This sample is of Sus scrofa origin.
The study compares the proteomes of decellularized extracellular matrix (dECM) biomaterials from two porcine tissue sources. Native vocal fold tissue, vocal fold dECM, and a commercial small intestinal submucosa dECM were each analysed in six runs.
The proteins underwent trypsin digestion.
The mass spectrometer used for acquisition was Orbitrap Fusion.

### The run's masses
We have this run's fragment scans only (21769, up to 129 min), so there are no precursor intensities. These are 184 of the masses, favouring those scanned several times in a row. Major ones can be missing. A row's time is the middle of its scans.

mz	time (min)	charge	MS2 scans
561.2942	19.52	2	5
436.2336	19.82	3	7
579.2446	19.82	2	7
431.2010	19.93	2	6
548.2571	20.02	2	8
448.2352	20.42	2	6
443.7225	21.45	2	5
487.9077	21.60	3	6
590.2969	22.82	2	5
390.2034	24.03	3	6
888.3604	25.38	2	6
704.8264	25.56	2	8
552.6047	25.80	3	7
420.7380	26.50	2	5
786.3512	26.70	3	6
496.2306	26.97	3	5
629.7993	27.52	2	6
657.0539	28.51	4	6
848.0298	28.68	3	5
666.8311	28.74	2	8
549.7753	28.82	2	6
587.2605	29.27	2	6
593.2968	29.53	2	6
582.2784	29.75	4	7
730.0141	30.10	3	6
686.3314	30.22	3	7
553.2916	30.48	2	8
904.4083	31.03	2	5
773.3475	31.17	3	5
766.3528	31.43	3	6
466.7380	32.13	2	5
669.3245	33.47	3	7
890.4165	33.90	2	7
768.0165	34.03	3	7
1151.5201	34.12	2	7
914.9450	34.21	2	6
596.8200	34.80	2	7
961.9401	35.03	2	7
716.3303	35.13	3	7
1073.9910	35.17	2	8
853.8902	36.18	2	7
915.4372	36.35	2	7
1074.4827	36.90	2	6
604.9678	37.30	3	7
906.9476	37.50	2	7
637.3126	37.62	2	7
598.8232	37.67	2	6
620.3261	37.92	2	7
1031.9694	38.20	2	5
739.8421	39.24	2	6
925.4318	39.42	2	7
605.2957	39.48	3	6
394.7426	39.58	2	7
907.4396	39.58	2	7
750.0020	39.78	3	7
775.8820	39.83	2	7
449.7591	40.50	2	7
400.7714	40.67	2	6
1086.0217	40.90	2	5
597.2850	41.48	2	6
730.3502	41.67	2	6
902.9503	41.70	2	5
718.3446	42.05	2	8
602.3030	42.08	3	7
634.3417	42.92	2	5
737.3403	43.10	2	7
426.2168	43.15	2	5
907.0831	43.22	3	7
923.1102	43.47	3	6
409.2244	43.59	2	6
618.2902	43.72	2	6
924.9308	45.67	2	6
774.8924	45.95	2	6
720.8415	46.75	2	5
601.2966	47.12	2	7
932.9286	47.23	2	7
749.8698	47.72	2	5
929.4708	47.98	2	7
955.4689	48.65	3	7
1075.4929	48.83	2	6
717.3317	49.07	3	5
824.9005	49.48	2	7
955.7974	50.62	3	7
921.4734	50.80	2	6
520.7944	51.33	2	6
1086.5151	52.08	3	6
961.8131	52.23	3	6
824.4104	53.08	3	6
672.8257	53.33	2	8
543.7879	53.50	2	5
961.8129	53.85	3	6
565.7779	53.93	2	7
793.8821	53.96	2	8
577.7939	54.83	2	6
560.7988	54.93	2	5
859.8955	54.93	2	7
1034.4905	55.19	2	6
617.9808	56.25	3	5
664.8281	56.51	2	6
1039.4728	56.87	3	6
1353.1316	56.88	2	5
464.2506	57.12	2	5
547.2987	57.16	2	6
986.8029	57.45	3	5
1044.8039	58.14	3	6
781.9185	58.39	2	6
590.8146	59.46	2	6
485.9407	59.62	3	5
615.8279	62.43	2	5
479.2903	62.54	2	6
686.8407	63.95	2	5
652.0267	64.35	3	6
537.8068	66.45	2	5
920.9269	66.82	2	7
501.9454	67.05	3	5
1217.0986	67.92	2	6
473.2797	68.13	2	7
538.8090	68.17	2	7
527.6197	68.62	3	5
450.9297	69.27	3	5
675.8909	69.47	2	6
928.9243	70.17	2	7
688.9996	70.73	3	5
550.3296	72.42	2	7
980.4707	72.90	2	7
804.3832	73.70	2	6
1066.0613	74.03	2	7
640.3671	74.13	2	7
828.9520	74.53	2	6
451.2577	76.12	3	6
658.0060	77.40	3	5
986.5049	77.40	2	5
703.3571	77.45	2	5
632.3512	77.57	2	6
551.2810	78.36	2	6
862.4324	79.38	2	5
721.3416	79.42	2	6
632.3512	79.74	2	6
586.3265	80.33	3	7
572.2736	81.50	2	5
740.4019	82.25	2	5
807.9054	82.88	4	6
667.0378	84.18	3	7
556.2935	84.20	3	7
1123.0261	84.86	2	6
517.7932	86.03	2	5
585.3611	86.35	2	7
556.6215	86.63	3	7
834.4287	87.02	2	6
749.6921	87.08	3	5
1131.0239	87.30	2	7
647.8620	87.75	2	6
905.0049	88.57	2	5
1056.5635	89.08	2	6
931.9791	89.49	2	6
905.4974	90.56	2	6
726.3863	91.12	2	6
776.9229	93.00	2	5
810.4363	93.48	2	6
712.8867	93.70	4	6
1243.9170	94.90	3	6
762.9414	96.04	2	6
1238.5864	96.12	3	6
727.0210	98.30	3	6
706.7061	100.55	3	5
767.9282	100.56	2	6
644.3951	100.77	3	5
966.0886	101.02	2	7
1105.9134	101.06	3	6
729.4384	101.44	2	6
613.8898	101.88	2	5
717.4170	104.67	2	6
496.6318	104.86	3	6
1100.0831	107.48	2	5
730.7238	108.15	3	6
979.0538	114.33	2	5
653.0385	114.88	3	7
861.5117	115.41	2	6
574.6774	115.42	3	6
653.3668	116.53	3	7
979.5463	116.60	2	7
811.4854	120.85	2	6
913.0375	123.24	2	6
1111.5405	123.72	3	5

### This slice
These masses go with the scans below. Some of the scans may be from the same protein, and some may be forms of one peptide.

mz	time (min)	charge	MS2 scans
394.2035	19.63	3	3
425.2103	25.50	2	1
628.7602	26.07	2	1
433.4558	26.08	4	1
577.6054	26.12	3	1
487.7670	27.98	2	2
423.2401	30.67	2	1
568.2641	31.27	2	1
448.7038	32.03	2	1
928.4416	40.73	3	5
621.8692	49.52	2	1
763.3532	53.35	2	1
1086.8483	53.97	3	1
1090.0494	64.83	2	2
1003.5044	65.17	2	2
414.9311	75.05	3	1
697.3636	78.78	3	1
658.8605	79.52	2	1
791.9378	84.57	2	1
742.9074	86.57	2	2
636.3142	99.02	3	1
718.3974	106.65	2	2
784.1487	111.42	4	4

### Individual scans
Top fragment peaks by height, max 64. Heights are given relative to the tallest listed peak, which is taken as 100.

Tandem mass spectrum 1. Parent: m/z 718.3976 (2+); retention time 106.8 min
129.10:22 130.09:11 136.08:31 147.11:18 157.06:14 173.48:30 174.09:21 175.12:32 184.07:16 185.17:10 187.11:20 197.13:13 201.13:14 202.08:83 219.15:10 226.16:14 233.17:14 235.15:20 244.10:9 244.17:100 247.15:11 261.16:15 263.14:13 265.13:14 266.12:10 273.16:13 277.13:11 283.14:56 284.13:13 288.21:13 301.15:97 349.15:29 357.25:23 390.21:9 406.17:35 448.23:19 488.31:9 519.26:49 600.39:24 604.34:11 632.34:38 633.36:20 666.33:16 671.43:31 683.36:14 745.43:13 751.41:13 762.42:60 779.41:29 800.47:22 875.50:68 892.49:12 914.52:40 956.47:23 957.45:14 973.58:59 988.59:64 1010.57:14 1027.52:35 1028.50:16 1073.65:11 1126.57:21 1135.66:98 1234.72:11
Fragment ions: 147.11 y1 | 244.17 y2 | 357.25 y3 | 762.42 y6 | 875.50 y7 | 988.59 y8 | 1135.66 y9 | 1234.72 y10 | 202.08 b2 | 301.15 b3 | 448.23 b4 | 129.10 y1-H2O | 130.09 y1-NH3 | 226.16 y2-H2O | 184.07 b2-H2O | 283.14 b3-H2O | 284.13 b3-NH3 | 174.09 a2 | 273.16 a3 | 187.11 int SV | 219.15 int VF-CO | 233.17 int FL-CO | 247.15 int VF | 261.16 int FL | 277.13 int M[Dioxidation]L | 390.21 int M[Dioxidation]LL | 406.17 int IEM[Dioxidation] | 519.26 int LIEM[Dioxidation]
Candidates:
  NSVFLIEM[Dioxidation]LLPK (probable)
Protein: Diamine oxidase [copper-containing] (AOC1, Q9TRC7)

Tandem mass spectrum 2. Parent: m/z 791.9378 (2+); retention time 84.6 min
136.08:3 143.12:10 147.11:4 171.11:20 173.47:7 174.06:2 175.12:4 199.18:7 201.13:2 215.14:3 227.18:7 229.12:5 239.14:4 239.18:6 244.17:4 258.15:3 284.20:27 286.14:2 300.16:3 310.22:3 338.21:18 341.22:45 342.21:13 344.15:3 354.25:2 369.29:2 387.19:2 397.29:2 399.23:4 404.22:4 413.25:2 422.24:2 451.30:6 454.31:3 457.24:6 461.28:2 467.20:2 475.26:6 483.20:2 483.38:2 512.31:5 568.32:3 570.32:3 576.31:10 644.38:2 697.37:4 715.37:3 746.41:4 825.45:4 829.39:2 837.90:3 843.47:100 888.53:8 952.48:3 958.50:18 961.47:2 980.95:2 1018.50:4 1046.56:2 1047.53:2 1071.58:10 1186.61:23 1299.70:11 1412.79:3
Fragment ions: 147.11 y1 | 404.22 y3 | 475.26 y4 | 576.31 y5 | 746.41 y7 | 843.47 y8 | 958.50 y9 | 1071.58 y10 | 1186.61 y11 | 1299.70 y12 | 1412.79 y13 | 171.11 b2 | 284.20 b3 | 397.29 b4 | 512.31 b5 | 258.15 y2-H2O | 387.19 y3-NH3 | 825.45 y8-H2O | 143.12 a2 | 369.29 a4 | 199.18 int LL-CO | 201.13 int LD-CO | 215.14 int LT | 227.18 int LL | 229.12 int LD | 342.21 int LLD | 344.15 int DLD | 457.24 int LDLD
Candidates:
  AVLLDLDPGLTAQEK (confident)
Protein: Syndecan (A0A8D1NXR3)

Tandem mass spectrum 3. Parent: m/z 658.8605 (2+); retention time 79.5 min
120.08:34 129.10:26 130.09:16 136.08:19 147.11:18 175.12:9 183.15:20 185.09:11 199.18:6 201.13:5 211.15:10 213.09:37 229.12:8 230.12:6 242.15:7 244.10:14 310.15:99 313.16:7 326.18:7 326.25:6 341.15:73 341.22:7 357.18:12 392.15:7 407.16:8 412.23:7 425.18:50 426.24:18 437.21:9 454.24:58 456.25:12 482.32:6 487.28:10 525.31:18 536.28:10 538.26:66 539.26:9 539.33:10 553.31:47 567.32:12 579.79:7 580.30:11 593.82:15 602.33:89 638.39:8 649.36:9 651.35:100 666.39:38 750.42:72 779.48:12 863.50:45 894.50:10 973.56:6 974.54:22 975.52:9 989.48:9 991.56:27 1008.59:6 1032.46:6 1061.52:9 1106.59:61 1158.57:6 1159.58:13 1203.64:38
Fragment ions: 147.11 y1 | 310.15 y2 | 425.18 y3 | 538.26 y4 | 651.35 y5 | 750.42 y6 | 863.50 y7 | 991.56 y8 | 1106.59 y9 | 1203.64 y10 | 602.33 y10 2+ | 211.15 b2 | 326.18 b3 | 454.24 b4 | 567.32 b5 | 666.39 b6 | 779.48 b7 | 129.10 y1-H2O | 130.09 y1-NH3 | 407.16 y3-H2O | 973.56 y8-H2O | 974.54 y8-NH3 | 487.28 y8-H2O 2+ | 593.82 y10-NH3 2+ | 437.21 b4-NH3 | 649.36 b6-NH3 | 183.15 a2 | 426.24 a4 | 638.39 a6 | 185.09 int PD-CO | 201.13 int LD-CO | 213.09 int PD | 229.12 int LD | 242.15 int QL | 244.10 int DQ | 326.25 int LVI | 341.15 int PDQ | 341.22 int QLV | 357.18 int DQL | 456.25 int DQLV | 553.31 int PDQLV
Candidates:
  IPDQLVILDM[Dioxidation]K (probable)
Protein: GOLD domain-containing protein (A0A8D1F049)

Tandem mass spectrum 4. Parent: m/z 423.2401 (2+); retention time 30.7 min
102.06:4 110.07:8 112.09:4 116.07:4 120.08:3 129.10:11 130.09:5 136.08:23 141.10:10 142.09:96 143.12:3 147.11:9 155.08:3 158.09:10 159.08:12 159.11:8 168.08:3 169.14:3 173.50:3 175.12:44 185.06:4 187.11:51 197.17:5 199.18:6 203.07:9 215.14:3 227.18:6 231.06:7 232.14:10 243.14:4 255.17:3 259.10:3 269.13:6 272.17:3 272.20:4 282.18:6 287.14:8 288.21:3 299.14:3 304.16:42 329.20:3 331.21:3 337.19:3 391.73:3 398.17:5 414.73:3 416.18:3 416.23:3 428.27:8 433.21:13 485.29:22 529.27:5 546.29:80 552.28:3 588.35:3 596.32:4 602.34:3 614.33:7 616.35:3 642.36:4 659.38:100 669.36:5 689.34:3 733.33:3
Fragment ions: 175.12 y1 | 304.16 y2 | 433.21 y3 | 546.29 y4 | 659.38 y5 | 187.11 b2 | 158.09 y1-NH3 | 287.14 y2-NH3 | 416.18 y3-NH3 | 529.27 y4-NH3 | 642.36 y5-NH3 | 282.18 b3-H2O | 159.11 a2 | 272.20 a3 | 414.73 parent-NH3 2+ | 199.18 int LL-CO | 215.14 int LQ[Deamidated]-CO | 227.18 int LL | 243.14 int LQ[Deamidated] | 259.10 int Q[Deamidated]E | 102.06 Imm-E | 112.09 Imm-R-NH3
Candidates:
  SVLLQ[Deamidated]ER (confident)
Protein: Signal recognition particle receptor subunit alpha (SRPRA, A0A8D0ZQA8)

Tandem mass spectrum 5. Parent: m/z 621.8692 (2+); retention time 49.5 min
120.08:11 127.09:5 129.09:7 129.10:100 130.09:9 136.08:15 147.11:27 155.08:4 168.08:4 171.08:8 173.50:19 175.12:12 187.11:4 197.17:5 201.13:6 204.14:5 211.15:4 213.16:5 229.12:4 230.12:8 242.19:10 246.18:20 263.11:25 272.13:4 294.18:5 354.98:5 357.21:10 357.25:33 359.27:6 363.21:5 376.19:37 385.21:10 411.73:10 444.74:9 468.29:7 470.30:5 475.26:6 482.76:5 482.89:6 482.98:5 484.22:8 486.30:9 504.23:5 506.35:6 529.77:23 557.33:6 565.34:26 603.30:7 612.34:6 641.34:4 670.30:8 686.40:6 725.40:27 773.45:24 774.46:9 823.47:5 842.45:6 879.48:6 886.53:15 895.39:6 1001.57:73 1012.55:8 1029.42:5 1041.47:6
Fragment ions: 147.11 y1 | 357.25 y3 | 486.30 y4 | 773.45 y7 | 886.53 y8 | 1001.57 y9 | 565.34 y10 2+ | 242.19 b2 | 357.21 b3 | 470.30 b4 | 557.33 b5 | 129.10 y1-H2O | 130.09 y1-NH3 | 468.29 y4-H2O
Candidates:
  IKDLSTVEPLK (confident)
Protein: Acidic leucine-rich nuclear phosphoprotein 32 family member (A0A8D1T3A8)

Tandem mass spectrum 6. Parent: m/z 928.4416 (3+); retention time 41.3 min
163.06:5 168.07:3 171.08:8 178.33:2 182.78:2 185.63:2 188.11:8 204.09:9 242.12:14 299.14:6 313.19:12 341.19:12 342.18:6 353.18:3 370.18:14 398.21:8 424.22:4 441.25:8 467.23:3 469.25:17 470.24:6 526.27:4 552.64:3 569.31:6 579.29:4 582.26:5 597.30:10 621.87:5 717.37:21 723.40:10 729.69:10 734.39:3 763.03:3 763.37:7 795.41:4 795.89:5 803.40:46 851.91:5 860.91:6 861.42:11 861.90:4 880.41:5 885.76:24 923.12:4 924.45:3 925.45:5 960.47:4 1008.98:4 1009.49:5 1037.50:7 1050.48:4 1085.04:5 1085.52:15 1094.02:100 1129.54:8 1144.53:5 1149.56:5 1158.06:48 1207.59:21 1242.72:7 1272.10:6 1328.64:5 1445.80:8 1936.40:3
Fragment ions: no assignments
Candidates: unidentified

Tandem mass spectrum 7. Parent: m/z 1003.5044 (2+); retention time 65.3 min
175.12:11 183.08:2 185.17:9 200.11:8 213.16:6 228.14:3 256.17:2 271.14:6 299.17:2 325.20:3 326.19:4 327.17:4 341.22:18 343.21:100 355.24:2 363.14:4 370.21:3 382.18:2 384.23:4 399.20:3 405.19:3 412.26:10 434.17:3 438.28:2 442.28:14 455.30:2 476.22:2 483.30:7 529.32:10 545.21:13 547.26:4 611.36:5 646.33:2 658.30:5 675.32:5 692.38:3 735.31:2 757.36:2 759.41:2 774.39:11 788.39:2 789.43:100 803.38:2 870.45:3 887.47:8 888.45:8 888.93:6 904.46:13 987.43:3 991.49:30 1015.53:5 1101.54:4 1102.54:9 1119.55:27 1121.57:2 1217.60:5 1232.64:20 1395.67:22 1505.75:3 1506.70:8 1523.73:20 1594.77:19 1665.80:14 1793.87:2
Fragment ions: 175.12 y1 | 343.21 y3 | 442.28 y4 | 529.32 y5 | 692.38 y6 | 789.43 y7 | 904.46 y8 | 991.49 y9 | 1119.55 y10 | 1232.64 y11 | 1395.67 y12 | 1523.73 y13 | 1594.77 y14 | 1665.80 y15 | 1793.87 y16 | 213.16 b2 | 341.22 b3 | 412.26 b4 | 483.30 b5 | 611.36 b6 | 774.39 b7 | 887.47 b8 | 1015.53 b9 | 1217.60 b11 | 325.20 y3-H2O | 326.19 y3-NH3 | 1101.54 y10-H2O | 1506.70 y13-NH3 | 888.93 y16-NH3 2+ | 757.36 b7-NH3 | 870.45 b8-NH3 | 185.17 a2 | 455.30 a5 | 200.11 int QA | 228.14 int VQ | 271.14 int QAA | 299.17 int VQA | 363.14 int AQM[Dioxidation] | 370.21 int VQAA | 399.20 int QAAQ | 405.19 int QM[Dioxidation]L | 434.17 int AAQM[Dioxidation] | 476.22 int AQM[Dioxidation]L
Candidates:
  LVQAAQM[Dioxidation]LQSDPYSVPAR (probable)
Protein: Vinculin (VCL, P26234)

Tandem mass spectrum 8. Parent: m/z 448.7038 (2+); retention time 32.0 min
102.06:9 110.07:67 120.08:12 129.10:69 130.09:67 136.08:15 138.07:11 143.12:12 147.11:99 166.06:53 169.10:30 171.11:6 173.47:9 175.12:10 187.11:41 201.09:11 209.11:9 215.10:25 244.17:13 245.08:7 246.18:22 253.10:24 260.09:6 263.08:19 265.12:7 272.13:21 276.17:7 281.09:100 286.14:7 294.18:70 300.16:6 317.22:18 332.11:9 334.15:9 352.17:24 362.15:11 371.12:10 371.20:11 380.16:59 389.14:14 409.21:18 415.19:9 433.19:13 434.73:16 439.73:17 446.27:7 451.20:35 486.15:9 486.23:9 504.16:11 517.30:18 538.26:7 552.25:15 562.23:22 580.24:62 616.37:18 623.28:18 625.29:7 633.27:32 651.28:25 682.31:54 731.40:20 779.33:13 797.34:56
Fragment ions: 147.11 y1 | 294.18 y2 | 409.21 y3 | 538.26 y4 | 625.29 y5 | 682.31 y6 | 797.34 y7 | 215.10 b2 | 272.13 b3 | 129.10 y1-H2O | 130.09 y1-NH3 | 276.17 y2-H2O | 779.33 y7-H2O | 187.11 a2 | 260.09 int DGS | 332.11 int SED | 389.14 int DGSE | 102.06 Imm-E | 120.08 Imm-F
Candidates:
  VDGSEDFK (confident)
Protein: Fibrinogen gamma chain (FGG, A0A8D1JIK3)

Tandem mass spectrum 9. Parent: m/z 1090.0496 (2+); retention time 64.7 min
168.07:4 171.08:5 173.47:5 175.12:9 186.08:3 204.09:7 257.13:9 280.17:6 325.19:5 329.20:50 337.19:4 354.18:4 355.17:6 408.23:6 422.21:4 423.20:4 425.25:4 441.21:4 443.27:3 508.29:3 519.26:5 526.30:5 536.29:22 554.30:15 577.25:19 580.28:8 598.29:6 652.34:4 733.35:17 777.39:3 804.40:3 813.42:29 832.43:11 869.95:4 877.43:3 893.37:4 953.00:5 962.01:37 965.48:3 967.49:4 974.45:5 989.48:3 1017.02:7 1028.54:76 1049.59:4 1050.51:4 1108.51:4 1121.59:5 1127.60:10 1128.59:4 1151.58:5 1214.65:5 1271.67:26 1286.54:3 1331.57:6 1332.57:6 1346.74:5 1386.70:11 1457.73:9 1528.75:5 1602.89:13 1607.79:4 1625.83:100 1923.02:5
Fragment ions: 175.12 y1 | 329.20 y3 | 577.25 y5 | 733.35 y6 | 832.43 y7 | 1028.54 y9 | 1127.60 y10 | 1214.65 y11 | 1271.67 y12 | 1386.70 y13 | 1457.73 y14 | 1528.75 y15 | 1625.83 y16 | 813.42 y16 2+ | 869.95 y17 2+ | 1923.02 y19 | 962.01 y19 2+ | 257.13 b3 | 354.18 b4 | 441.21 b5 | 554.30 b6 | 965.48 b11 | 1151.58 b13 | 1602.89 b17 | 1607.79 y16-H2O | 804.40 y16-H2O 2+ | 953.00 y19-H2O 2+ | 1017.02 y20-H2O 2+ | 423.20 b5-H2O | 536.29 b6-H2O | 526.30 a6 | 355.17 int PAAD
Candidates:
  GAQPSIPAADGSVPVVRPC[Trioxidation]PGR (probable)
Protein: Alpha-2-HS-glycoprotein (AHSG, P29700)

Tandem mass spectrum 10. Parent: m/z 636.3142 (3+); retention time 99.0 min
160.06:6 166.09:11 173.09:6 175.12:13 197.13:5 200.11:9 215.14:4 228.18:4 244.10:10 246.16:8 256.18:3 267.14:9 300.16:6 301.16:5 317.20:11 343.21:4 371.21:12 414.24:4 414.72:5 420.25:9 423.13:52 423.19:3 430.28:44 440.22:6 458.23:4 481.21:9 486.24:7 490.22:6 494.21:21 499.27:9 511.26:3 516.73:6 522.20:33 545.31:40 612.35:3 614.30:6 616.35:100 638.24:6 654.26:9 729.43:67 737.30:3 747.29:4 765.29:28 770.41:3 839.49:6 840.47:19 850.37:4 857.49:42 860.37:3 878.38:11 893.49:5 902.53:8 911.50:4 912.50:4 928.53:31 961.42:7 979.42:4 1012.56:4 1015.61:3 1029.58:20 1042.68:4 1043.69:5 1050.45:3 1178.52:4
Fragment ions: 175.12 y1 | 246.16 y2 | 317.20 y3 | 430.28 y4 | 545.31 y5 | 616.35 y6 | 729.43 y7 | 857.49 y8 | 928.53 y9 | 1029.58 y10 | 423.13 b3 | 522.20 b4 | 765.29 b6 | 878.38 b7 | 979.42 b8 | 490.22 b8 2+ | 1178.52 b10 | 300.16 y6-NH3 2+ | 839.49 y8-H2O | 840.47 y8-NH3 | 420.25 y8-H2O 2+ | 911.50 y9-NH3 | 1012.56 y10-NH3 | 747.29 b6-H2O | 860.37 b7-H2O | 961.42 b8-H2O | 481.21 b8-H2O 2+ | 516.73 b9-H2O 2+ | 494.21 a4 | 737.30 a6 | 173.09 int TA | 197.13 int LT-H2O | 200.11 int AQ | 215.14 int LT | 228.18 int RV-CO | 244.10 int DQ | 256.18 int RV | 301.16 int TAQ | 371.21 int DRV | 414.24 int QLTA | 458.23 int DQLT | 486.24 int DRVD | 499.27 int RVDQ
Candidates:
  C[Trioxidation]DRVDQLTAQLADLAAR (probable)
Protein: Vinculin (VCL, P26234)

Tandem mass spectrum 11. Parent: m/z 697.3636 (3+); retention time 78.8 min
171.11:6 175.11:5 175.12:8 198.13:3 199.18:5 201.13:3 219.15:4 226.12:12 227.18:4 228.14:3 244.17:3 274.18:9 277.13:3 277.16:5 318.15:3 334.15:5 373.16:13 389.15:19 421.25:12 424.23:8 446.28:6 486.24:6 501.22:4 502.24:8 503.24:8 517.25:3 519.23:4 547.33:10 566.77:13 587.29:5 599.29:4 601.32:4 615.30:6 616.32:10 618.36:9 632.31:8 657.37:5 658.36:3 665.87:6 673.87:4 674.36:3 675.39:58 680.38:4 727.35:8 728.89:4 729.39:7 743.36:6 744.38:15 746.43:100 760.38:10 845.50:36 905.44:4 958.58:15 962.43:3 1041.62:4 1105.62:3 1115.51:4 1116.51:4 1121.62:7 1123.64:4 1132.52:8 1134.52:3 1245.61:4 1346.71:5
Fragment ions: 175.12 y1 | 446.28 y4 | 547.33 y5 | 618.36 y6 | 675.39 y7 | 746.43 y8 | 845.50 y9 | 958.58 y10 | 1121.62 y11 | 1346.71 y13 | 673.87 y13 2+ | 171.11 b2 | 318.15 b3 | 503.24 b5 | 616.32 b6 | 744.38 b7 | 1132.52 b10 | 1245.61 b11 | 657.37 y7-H2O | 658.36 y7-NH3 | 729.39 y8-NH3 | 728.89 y14-H2O 2+ | 599.29 b6-NH3 | 680.38 b7-CH4SO | 727.35 b7-NH3 | 1115.51 b10-NH3 | 198.13 int QP-CO | 201.13 int SI | 226.12 int QP | 228.14 int NI | 277.13 int M[Dioxidation]L | 389.15 int PQM[Dioxidation] | 502.24 int PQM[Dioxidation]L | 1116.51 b10-NH3 isotope
Candidates:
  VAM[Oxidation]ANIQPQM[Dioxidation]LVAGATSIAR (probable)
Protein: Vinculin (VCL, P26234)

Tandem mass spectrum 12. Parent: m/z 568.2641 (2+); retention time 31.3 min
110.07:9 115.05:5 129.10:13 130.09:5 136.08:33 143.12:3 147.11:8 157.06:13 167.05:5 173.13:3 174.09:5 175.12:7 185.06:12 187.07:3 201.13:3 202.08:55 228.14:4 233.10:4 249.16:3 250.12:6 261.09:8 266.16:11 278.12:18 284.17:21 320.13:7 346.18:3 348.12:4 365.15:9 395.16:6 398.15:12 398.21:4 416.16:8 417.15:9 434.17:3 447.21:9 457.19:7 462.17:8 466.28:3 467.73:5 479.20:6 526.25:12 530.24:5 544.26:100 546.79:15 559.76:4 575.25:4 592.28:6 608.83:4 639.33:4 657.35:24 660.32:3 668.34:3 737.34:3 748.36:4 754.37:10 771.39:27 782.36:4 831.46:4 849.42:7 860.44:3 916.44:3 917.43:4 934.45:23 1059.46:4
Fragment ions: 147.11 y1 | 284.17 y2 | 447.21 y3 | 544.26 y4 | 657.35 y5 | 771.39 y6 | 934.45 y7 | 467.73 y7 2+ | 202.08 b2 | 365.15 b3 | 479.20 b4 | 592.28 b5 | 129.10 y1-H2O | 130.09 y1-NH3 | 266.16 y2-H2O | 526.25 y4-H2O | 754.37 y6-NH3 | 917.43 y7-NH3 | 185.06 b2-NH3 | 348.12 b3-NH3 | 462.17 b4-NH3 | 575.25 b5-NH3 | 174.09 a2 | 559.76 parent-NH3 2+ | 228.14 int NL | 233.10 int PM[Dioxidation]-CO | 250.12 int NY-CO | 261.09 int PM[Dioxidation] | 278.12 int NY | 398.15 int PM[Dioxidation]H | 110.07 Imm-H | 136.08 Imm-Y
Candidates:
  SNYNLPM[Dioxidation]HK (probable)
Protein: Large ribosomal subunit protein uL4 (RPL4, A0A8D0MVI8)

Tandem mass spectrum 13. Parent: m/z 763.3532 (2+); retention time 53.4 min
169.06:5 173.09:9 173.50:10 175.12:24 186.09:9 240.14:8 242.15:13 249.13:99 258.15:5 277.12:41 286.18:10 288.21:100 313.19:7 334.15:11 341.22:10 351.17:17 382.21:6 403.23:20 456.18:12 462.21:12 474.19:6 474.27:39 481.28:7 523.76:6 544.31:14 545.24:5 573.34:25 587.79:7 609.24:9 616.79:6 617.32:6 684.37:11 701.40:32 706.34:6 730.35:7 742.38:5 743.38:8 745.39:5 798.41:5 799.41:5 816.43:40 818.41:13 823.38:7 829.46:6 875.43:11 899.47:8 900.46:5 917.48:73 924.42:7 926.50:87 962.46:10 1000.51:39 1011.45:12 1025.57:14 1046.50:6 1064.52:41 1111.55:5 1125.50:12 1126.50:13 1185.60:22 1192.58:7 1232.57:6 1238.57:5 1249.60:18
Fragment ions: 175.12 y1 | 288.21 y2 | 403.23 y3 | 474.27 y4 | 573.34 y5 | 701.40 y6 | 816.43 y7 | 917.48 y8 | 1064.52 y9 | 1192.58 y10 | 1249.60 y11 | 277.12 b2 | 334.15 b3 | 462.21 b4 | 609.24 b5 | 684.37 y6-NH3 | 799.41 y7-NH3 | 899.47 y8-H2O | 900.46 y8-NH3 | 1000.51 y9-CH4SO | 1046.50 y9-H2O | 523.76 y9-H2O 2+ | 587.79 y10-H2O 2+ | 1185.60 y11-CH4SO | 1232.57 y11-NH3 | 616.79 y11-NH3 2+ | 249.13 a2 | 186.09 int GQ
Candidates:
  M[Dioxidation]LGQM[Oxidation]TDQVADLR (probable)
Protein: Vinculin (VCL, P26234)

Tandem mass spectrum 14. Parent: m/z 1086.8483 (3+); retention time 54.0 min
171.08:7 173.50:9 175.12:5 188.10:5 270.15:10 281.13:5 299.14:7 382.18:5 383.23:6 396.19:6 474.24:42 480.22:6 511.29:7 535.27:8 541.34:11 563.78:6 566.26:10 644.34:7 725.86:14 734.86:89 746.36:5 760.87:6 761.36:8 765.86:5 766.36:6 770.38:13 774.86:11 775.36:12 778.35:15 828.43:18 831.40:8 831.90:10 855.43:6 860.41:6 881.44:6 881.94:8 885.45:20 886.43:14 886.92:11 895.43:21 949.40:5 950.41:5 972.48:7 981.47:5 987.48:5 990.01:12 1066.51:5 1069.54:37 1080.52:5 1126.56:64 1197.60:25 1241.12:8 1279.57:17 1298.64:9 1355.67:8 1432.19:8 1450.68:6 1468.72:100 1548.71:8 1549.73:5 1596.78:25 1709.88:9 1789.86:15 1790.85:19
Fragment ions: 175.12 y1 | 746.36 y7 | 1069.54 b9 | 535.27 b9 2+ | 1450.68 b12 | 1549.73 b13 | 775.36 b13 2+ | 860.41 b15 2+ | 1790.85 b16 | 1789.86 y17-H2O | 895.43 y17-H2O 2+ | 766.36 b13-H2O 2+ | 886.92 b16-H2O 2+ | 1080.52 parent-H2O 3+
Candidates:
  DKLNENQQVDHEVGLAWGYVSQ[Deamidated]DGGEGRR via the M+1 peak (unlikely)
  DKLNENQQVDHEVGLAWGYVSQDGGEGRR via the M+2 peak (unlikely)
Either deamidation, or the instrument picked a heavier isotope.
Protein: Fibronectin type-III domain-containing protein (CSF2RA, A0A8D2A6W8), if the peptide is right

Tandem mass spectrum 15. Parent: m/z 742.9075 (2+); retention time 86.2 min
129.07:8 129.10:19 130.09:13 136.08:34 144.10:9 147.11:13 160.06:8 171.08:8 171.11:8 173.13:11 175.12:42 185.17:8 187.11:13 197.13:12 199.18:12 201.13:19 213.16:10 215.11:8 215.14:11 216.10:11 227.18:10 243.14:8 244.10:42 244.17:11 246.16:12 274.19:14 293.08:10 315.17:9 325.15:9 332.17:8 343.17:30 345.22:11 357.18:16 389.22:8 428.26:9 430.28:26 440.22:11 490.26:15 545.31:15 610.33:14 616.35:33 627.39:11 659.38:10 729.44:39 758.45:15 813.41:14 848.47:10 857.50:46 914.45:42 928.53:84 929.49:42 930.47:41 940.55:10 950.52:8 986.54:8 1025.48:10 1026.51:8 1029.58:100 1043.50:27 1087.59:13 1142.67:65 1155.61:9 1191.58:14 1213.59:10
Against scan 10, the neutral mass is about 422.12 Da lighter. Recurring here: scan 10's y2, y4, y5, y6, y7, y8, y9 and y10. Shifted by that mass: that scan's b6 to 343.17 (b3 here).
Fragment ions: 175.12 y1 | 246.16 y2 | 430.28 y4 | 545.31 y5 | 616.35 y6 | 729.44 y7 | 857.50 y8 | 928.53 y9 | 1029.58 y10 | 1142.67 y11 | 215.11 b2 | 343.17 b3 | 325.15 b3-H2O | 610.33 b6-H2O | 187.11 a2 | 315.17 a3 | 197.13 int LT-H2O | 215.14 int LT | 216.10 int DQ-CO | 244.10 int DQ | 357.18 int DQL
Candidates:
  VDQLTAQLADLAAR (confident)
Protein: Vinculin (VCL, P26234)

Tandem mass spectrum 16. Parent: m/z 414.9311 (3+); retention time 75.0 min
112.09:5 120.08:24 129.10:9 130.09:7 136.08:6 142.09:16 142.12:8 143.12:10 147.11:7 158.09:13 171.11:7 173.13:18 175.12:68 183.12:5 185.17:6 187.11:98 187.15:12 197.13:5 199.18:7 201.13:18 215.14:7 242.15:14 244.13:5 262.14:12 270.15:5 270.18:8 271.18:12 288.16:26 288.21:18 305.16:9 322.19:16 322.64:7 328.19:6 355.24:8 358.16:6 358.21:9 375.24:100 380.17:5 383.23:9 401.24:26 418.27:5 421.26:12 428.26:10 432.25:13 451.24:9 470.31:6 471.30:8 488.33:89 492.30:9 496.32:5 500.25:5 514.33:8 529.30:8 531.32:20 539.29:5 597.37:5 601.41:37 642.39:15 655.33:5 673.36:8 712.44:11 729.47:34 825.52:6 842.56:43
Fragment ions: 175.12 y1 | 288.21 y2 | 375.24 y3 | 488.33 y4 | 601.41 y5 | 729.47 y6 | 842.56 y7 | 215.14 b2 | 401.24 b3 | 201.13 b3 2+ | 514.33 b4 | 642.39 b5 | 158.09 y1-NH3 | 271.18 y2-NH3 | 358.21 y3-NH3 | 470.31 y4-H2O | 471.30 y4-NH3 | 712.44 y6-NH3 | 825.52 y7-NH3 | 197.13 b2-H2O | 383.23 b3-H2O | 496.32 b4-H2O | 187.15 a2 | 242.15 int LQ | 270.15 int TK[Carboxymethyl]-H2O | 288.16 int TK[Carboxymethyl] | 355.24 int LQI | 428.26 int K[Carboxymethyl]LQ | 529.30 int TK[Carboxymethyl]LQ | 112.09 Imm-R-NH3
Candidates:
  LTK[Carboxymethyl]LQILSLR (likely)
Protein: Ras suppressor protein 1 (RSU1, A0A8D0RSJ5), if the peptide is right

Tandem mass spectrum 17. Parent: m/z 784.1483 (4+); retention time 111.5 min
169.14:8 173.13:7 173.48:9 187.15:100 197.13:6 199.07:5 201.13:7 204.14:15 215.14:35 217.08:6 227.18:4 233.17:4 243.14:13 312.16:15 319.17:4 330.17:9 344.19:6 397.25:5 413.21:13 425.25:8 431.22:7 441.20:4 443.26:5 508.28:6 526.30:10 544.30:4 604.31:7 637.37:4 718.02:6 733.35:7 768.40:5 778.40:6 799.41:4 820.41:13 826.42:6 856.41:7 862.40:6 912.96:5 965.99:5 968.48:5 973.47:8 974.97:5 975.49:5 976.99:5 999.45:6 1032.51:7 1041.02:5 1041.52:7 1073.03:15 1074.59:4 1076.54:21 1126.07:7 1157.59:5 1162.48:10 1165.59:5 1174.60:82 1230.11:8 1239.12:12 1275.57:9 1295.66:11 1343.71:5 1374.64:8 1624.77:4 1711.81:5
Fragment ions: 204.14 y2 | 319.17 y3 | 604.31 y6 | 733.35 y7 | 862.40 y8 | 999.45 y9 | 1162.48 y10 | 1275.57 y11 | 1374.64 y12 | 1711.81 y15 | 856.41 y15 2+ | 912.96 y16 2+ | 976.99 y17 2+ | 1041.02 y18 2+ | 1076.54 y19 2+ | 718.02 y19 3+ | 1126.07 y20 2+ | 1174.60 y21 2+ | 1239.12 y22 2+ | 826.42 y22 3+ | 1295.66 y23 2+ | 215.14 b2 | 344.19 b3 | 431.22 b4 | 544.30 b5 | 968.48 y17-NH3 2+ | 1032.51 y18-NH3 2+ | 1165.59 y21-H2O 2+ | 1230.11 y22-H2O 2+ | 197.13 b2-H2O | 413.21 b4-H2O | 526.30 b5-H2O | 187.15 a2 | 173.13 int SI-CO | 199.07 int ES-H2O | 201.13 int SI | 217.08 int ES | 227.18 int IL | 243.14 int IE | 312.16 int IES-H2O | 330.17 int IES | 443.26 int IESI | 1041.52 y18 2+ isotope
Candidates:
  TIESILEPVAQQISHLVIM[Dioxidation]HEEGEVDGK (probable)
Protein: Vinculin (VCL, P26234)

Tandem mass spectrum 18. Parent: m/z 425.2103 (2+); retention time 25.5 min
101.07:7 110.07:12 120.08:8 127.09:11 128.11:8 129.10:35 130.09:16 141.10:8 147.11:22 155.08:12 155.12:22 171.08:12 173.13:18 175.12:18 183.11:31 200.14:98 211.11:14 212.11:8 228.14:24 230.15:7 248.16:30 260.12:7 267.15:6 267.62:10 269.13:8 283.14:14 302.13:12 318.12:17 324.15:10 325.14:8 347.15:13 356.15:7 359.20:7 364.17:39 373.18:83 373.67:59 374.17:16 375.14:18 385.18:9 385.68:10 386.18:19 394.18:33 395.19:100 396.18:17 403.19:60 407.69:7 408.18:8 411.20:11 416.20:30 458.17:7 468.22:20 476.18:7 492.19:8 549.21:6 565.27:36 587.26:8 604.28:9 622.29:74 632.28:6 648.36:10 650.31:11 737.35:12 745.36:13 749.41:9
Fragment ions: 147.11 y1 | 248.16 y2 | 411.20 y3 | 468.22 y4 | 565.27 y5 | 283.14 y5 2+ | 622.29 y6 | 228.14 b2 | 129.10 y1-H2O | 130.09 y1-NH3 | 230.15 y2-H2O | 604.28 y6-H2O | 211.11 b2-NH3 | 267.15 b3-H2O | 200.14 a2 | 212.11 int GPG | 318.12 int PGM[Dioxidation] | 375.14 int GPGM[Dioxidation]
Candidates:
  NLGPGM[Dioxidation]TK (probable)
Protein: Vinculin (VCL, P26234)

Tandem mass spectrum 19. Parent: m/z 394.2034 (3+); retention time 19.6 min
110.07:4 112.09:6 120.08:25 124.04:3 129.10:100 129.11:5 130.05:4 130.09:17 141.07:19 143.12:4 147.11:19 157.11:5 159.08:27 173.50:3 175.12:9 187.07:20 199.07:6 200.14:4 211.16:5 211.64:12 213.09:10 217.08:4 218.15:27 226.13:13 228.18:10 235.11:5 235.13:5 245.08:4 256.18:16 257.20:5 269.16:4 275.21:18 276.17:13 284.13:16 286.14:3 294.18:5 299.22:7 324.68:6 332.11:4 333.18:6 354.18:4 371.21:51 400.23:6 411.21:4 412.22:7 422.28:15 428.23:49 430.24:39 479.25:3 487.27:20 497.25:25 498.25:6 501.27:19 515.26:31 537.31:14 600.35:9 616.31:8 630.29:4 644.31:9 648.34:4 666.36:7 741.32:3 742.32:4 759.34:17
Fragment ions: 147.11 y1 | 275.21 y2 | 422.28 y3 | 211.64 y3 2+ | 537.31 y4 | 269.16 y4 2+ | 666.36 y5 | 256.18 b2 | 371.21 b3 | 428.23 b4 | 515.26 b5 | 644.31 b6 | 759.34 b7 | 129.10 y1-H2O | 130.09 y1-NH3 | 257.20 y2-H2O | 648.34 y5-H2O | 324.68 y5-H2O 2+ | 354.18 b3-NH3 | 411.21 b4-NH3 | 497.25 b5-H2O | 741.32 b7-H2O | 129.11 a1 | 228.18 a2 | 400.23 a4 | 487.27 a5 | 616.31 a6 | 199.07 int SE-H2O | 217.08 int SE | 245.08 int ED | 276.17 int FK | 332.11 int SED | 112.09 Imm-R-NH3 | 120.08 Imm-F
Candidates:
  RVDGSEDFKK (confident)
Protein: Fibrinogen gamma chain (FGG, A0A8D1JIK3)

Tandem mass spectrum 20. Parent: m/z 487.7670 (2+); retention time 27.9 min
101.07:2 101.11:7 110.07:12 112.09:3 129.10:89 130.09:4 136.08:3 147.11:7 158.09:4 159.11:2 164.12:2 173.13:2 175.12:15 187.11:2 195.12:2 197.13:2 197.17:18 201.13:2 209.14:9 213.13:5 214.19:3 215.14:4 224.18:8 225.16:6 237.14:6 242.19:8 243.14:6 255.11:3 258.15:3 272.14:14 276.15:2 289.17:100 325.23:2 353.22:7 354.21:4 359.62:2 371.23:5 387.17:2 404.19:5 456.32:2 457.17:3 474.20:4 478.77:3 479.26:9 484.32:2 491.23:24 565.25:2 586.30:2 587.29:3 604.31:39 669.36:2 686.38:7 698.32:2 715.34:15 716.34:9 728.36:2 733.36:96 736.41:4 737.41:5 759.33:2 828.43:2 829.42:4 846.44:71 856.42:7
Fragment ions: 175.12 y1 | 289.17 y2 | 404.19 y3 | 491.23 y4 | 604.31 y5 | 733.36 y6 | 846.44 y7 | 242.19 b2 | 371.23 b3 | 484.32 b4 | 686.38 b6 | 158.09 y1-NH3 | 272.14 y2-NH3 | 387.17 y3-NH3 | 474.20 y4-NH3 | 586.30 y5-H2O | 587.29 y5-NH3 | 715.34 y6-H2O | 828.43 y7-H2O | 829.42 y7-NH3 | 224.18 b2-H2O | 225.16 b2-NH3 | 353.22 b3-H2O | 354.21 b3-NH3 | 669.36 b6-NH3 | 101.11 a1 | 214.19 a2 | 456.32 a4 | 478.77 parent-H2O 2+ | 479.26 parent-NH3 2+ | 173.13 int LS-CO | 201.13 int LS | 215.14 int LE-CO | 243.14 int LE | 112.09 Imm-R-NH3
Candidates:
  KLELSDNR (confident)
Protein: Acidic leucine-rich nuclear phosphoprotein 32 family member (A0A8D1T3A8)

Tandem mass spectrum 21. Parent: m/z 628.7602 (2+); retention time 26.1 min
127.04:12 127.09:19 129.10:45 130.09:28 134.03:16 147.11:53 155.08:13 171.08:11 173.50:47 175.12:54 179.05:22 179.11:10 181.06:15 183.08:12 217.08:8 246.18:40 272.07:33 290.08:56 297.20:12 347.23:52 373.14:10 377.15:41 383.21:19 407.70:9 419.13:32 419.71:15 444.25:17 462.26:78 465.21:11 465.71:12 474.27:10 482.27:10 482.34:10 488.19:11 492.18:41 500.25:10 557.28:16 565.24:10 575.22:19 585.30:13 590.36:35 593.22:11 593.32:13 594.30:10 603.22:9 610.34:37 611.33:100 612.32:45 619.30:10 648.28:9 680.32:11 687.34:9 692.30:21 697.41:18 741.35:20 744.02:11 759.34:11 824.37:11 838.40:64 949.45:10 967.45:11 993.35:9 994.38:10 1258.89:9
Fragment ions: 147.11 y1 | 246.18 y2 | 347.23 y3 | 462.26 y4 | 590.36 y5 | 741.35 y6 | 838.40 y7 | 419.71 y7 2+ | 967.45 y8 | 290.08 b2 | 419.13 b3 | 129.10 y1-H2O | 130.09 y1-NH3 | 444.25 y4-H2O | 949.45 y8-H2O | 272.07 b2-H2O | 993.35 b8-H2O | 134.03 a1 | 377.15 int PC[Trioxidation]K | 492.18 int PC[Trioxidation]KD | 692.30 int PC[Trioxidation]KDTV
Candidates:
  C[Carboxymethyl]QEPC[Trioxidation]KDTVK (probable)
Protein: Fibrinogen gamma chain (FGG, A0A8D1JIK3)

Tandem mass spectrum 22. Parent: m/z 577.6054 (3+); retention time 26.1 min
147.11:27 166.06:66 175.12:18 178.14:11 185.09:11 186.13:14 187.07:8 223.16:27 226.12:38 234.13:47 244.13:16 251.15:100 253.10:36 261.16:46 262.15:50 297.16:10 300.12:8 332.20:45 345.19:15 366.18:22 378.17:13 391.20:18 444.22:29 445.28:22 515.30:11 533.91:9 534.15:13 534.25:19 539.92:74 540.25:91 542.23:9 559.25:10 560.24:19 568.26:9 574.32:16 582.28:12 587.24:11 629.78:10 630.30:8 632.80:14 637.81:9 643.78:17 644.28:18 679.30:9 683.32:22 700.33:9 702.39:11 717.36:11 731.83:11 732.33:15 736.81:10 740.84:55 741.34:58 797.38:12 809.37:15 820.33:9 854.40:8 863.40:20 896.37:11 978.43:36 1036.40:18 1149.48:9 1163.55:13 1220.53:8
Fragment ions: 147.11 y1 | 261.16 y2 | 332.20 y3 | 445.28 y4 | 574.32 y5 | 702.39 y6 | 863.40 y7 | 978.43 y8 | 1163.55 y10 | 582.28 y10 2+ | 632.80 y11 2+ | 683.32 y12 2+ | 740.84 y13 2+ | 809.37 y14 2+ | 539.92 y14 3+ | 251.15 b2 | 366.18 b3 | 643.78 b11 2+ | 244.13 y2-NH3 | 731.83 y13-H2O 2+ | 732.33 y13-NH3 2+ | 223.16 a2 | 534.15 int DC[Carboxymethyl]QE | 540.25 y14 3+ isotope | 644.28 b11 2+ isotope | 741.34 y13 2+ isotope
Candidates:
  IHDTTGKDC[Carboxymethyl]QEIANK (confident)
Protein: Fibrinogen gamma chain (FGG, A0A8D1JIK3)

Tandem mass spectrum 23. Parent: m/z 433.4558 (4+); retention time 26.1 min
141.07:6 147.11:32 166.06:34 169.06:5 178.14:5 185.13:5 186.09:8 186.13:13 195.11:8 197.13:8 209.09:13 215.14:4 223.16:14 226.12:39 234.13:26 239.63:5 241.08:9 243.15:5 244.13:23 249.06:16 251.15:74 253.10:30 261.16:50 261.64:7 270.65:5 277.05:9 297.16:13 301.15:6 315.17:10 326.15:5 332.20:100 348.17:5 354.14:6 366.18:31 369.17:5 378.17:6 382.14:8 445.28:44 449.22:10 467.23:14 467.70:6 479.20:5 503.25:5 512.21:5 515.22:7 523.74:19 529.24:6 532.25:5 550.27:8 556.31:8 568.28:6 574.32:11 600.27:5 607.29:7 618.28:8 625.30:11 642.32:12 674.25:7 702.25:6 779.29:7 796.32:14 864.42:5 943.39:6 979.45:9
The same neutral mass as scan 22, at another charge and at about the same time. The peaks in common include scan 22's b2, b3, y1, y2, y3, y4 and y5.
Fragment ions: 147.11 y1 | 261.16 y2 | 332.20 y3 | 445.28 y4 | 574.32 y5 | 251.15 b2 | 366.18 b3 | 467.23 b4 | 568.28 b5 | 625.30 b6 | 515.22 b9 2+ | 243.15 y2-H2O | 244.13 y2-NH3 | 315.17 y3-NH3 | 556.31 y5-H2O | 348.17 b3-H2O | 449.22 b4-H2O | 550.27 b5-H2O | 607.29 b6-H2O | 223.16 a2 | 185.13 int IA | 186.09 int AN | 186.13 int GK | 249.06 int DC[Carboxymethyl]-CO | 253.10 int HD | 277.05 int DC[Carboxymethyl] | 301.15 int GKD | 354.14 int HDT
Candidates:
  IHDTTGKDC[Carboxymethyl]QEIANK (confident)
Protein: Fibrinogen gamma chain (FGG, A0A8D1JIK3)

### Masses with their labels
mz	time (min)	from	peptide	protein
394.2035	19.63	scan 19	RVDGSEDFKK	FGG
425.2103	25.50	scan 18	NLGPGM[Dioxidation]TK	VCL
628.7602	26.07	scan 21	C[Carboxymethyl]QEPC[Trioxidation]KDTVK	FGG
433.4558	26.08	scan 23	IHDTTGKDC[Carboxymethyl]QEIANK	FGG
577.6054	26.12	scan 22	IHDTTGKDC[Carboxymethyl]QEIANK	FGG
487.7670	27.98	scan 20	KLELSDNR	Acidic leucine-rich nuclear phosphoprotein 32 family member (A0A8D1T3A8)
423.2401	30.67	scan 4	SVLLQ[Deamidated]ER	SRPRA
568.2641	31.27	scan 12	SNYNLPM[Dioxidation]HK	RPL4
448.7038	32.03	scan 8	VDGSEDFK	FGG
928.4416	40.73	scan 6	unassigned	-
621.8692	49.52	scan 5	IKDLSTVEPLK	Acidic leucine-rich nuclear phosphoprotein 32 family member (A0A8D1T3A8)
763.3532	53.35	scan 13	M[Dioxidation]LGQM[Oxidation]TDQVADLR	VCL
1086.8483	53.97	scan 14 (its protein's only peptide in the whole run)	DKLNENQQVDHEVGLAWGYVSQ[Deamidated]DGGEGRR via the M+1 peak (only a guess)	CSF2RA, if the peptide is right (rests on one peptide)
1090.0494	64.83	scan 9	GAQPSIPAADGSVPVVRPC[Trioxidation]PGR	AHSG
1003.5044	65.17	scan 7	LVQAAQM[Dioxidation]LQSDPYSVPAR	VCL
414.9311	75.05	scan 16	LTK[Carboxymethyl]LQILSLR (uncertain)	RSU1, if the peptide is right
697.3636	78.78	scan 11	VAM[Oxidation]ANIQPQM[Dioxidation]LVAGATSIAR	VCL
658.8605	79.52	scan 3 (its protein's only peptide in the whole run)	IPDQLVILDM[Dioxidation]K	GOLD domain-containing protein (A0A8D1F049) (rests on one peptide)
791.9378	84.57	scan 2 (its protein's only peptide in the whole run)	AVLLDLDPGLTAQEK	Syndecan (A0A8D1NXR3) (rests on one peptide)
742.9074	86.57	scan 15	VDQLTAQLADLAAR	VCL
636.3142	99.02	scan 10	C[Trioxidation]DRVDQLTAQLADLAAR	VCL
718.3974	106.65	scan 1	NSVFLIEM[Dioxidation]LLPK	AOC1
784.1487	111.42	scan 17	TIESILEPVAQQISHLVIM[Dioxidation]HEEGEVDGK	VCL

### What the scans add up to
- Scans 5 and 20: 2 peptides of Acidic leucine-rich nuclear phosphoprotein 32 family member (A0A8D1T3A8). These scans cover residues 68-75 and 100-110 of its 274 residues.
- Scans 7, 10, 11, 13, 15, 17 and 18: 7 peptides of Vinculin (VCL, P26234). These scans cover residues 8-35, 88-105, 163-170, 328-340, 546-562 and 740-759 of its 1135 residues.
- Scans 8, 19, 21, 22 and 23: 4 peptides of Fibrinogen gamma chain (FGG, A0A8D1JIK3). These scans cover residues 162-186 and 224-233 of its 454 residues.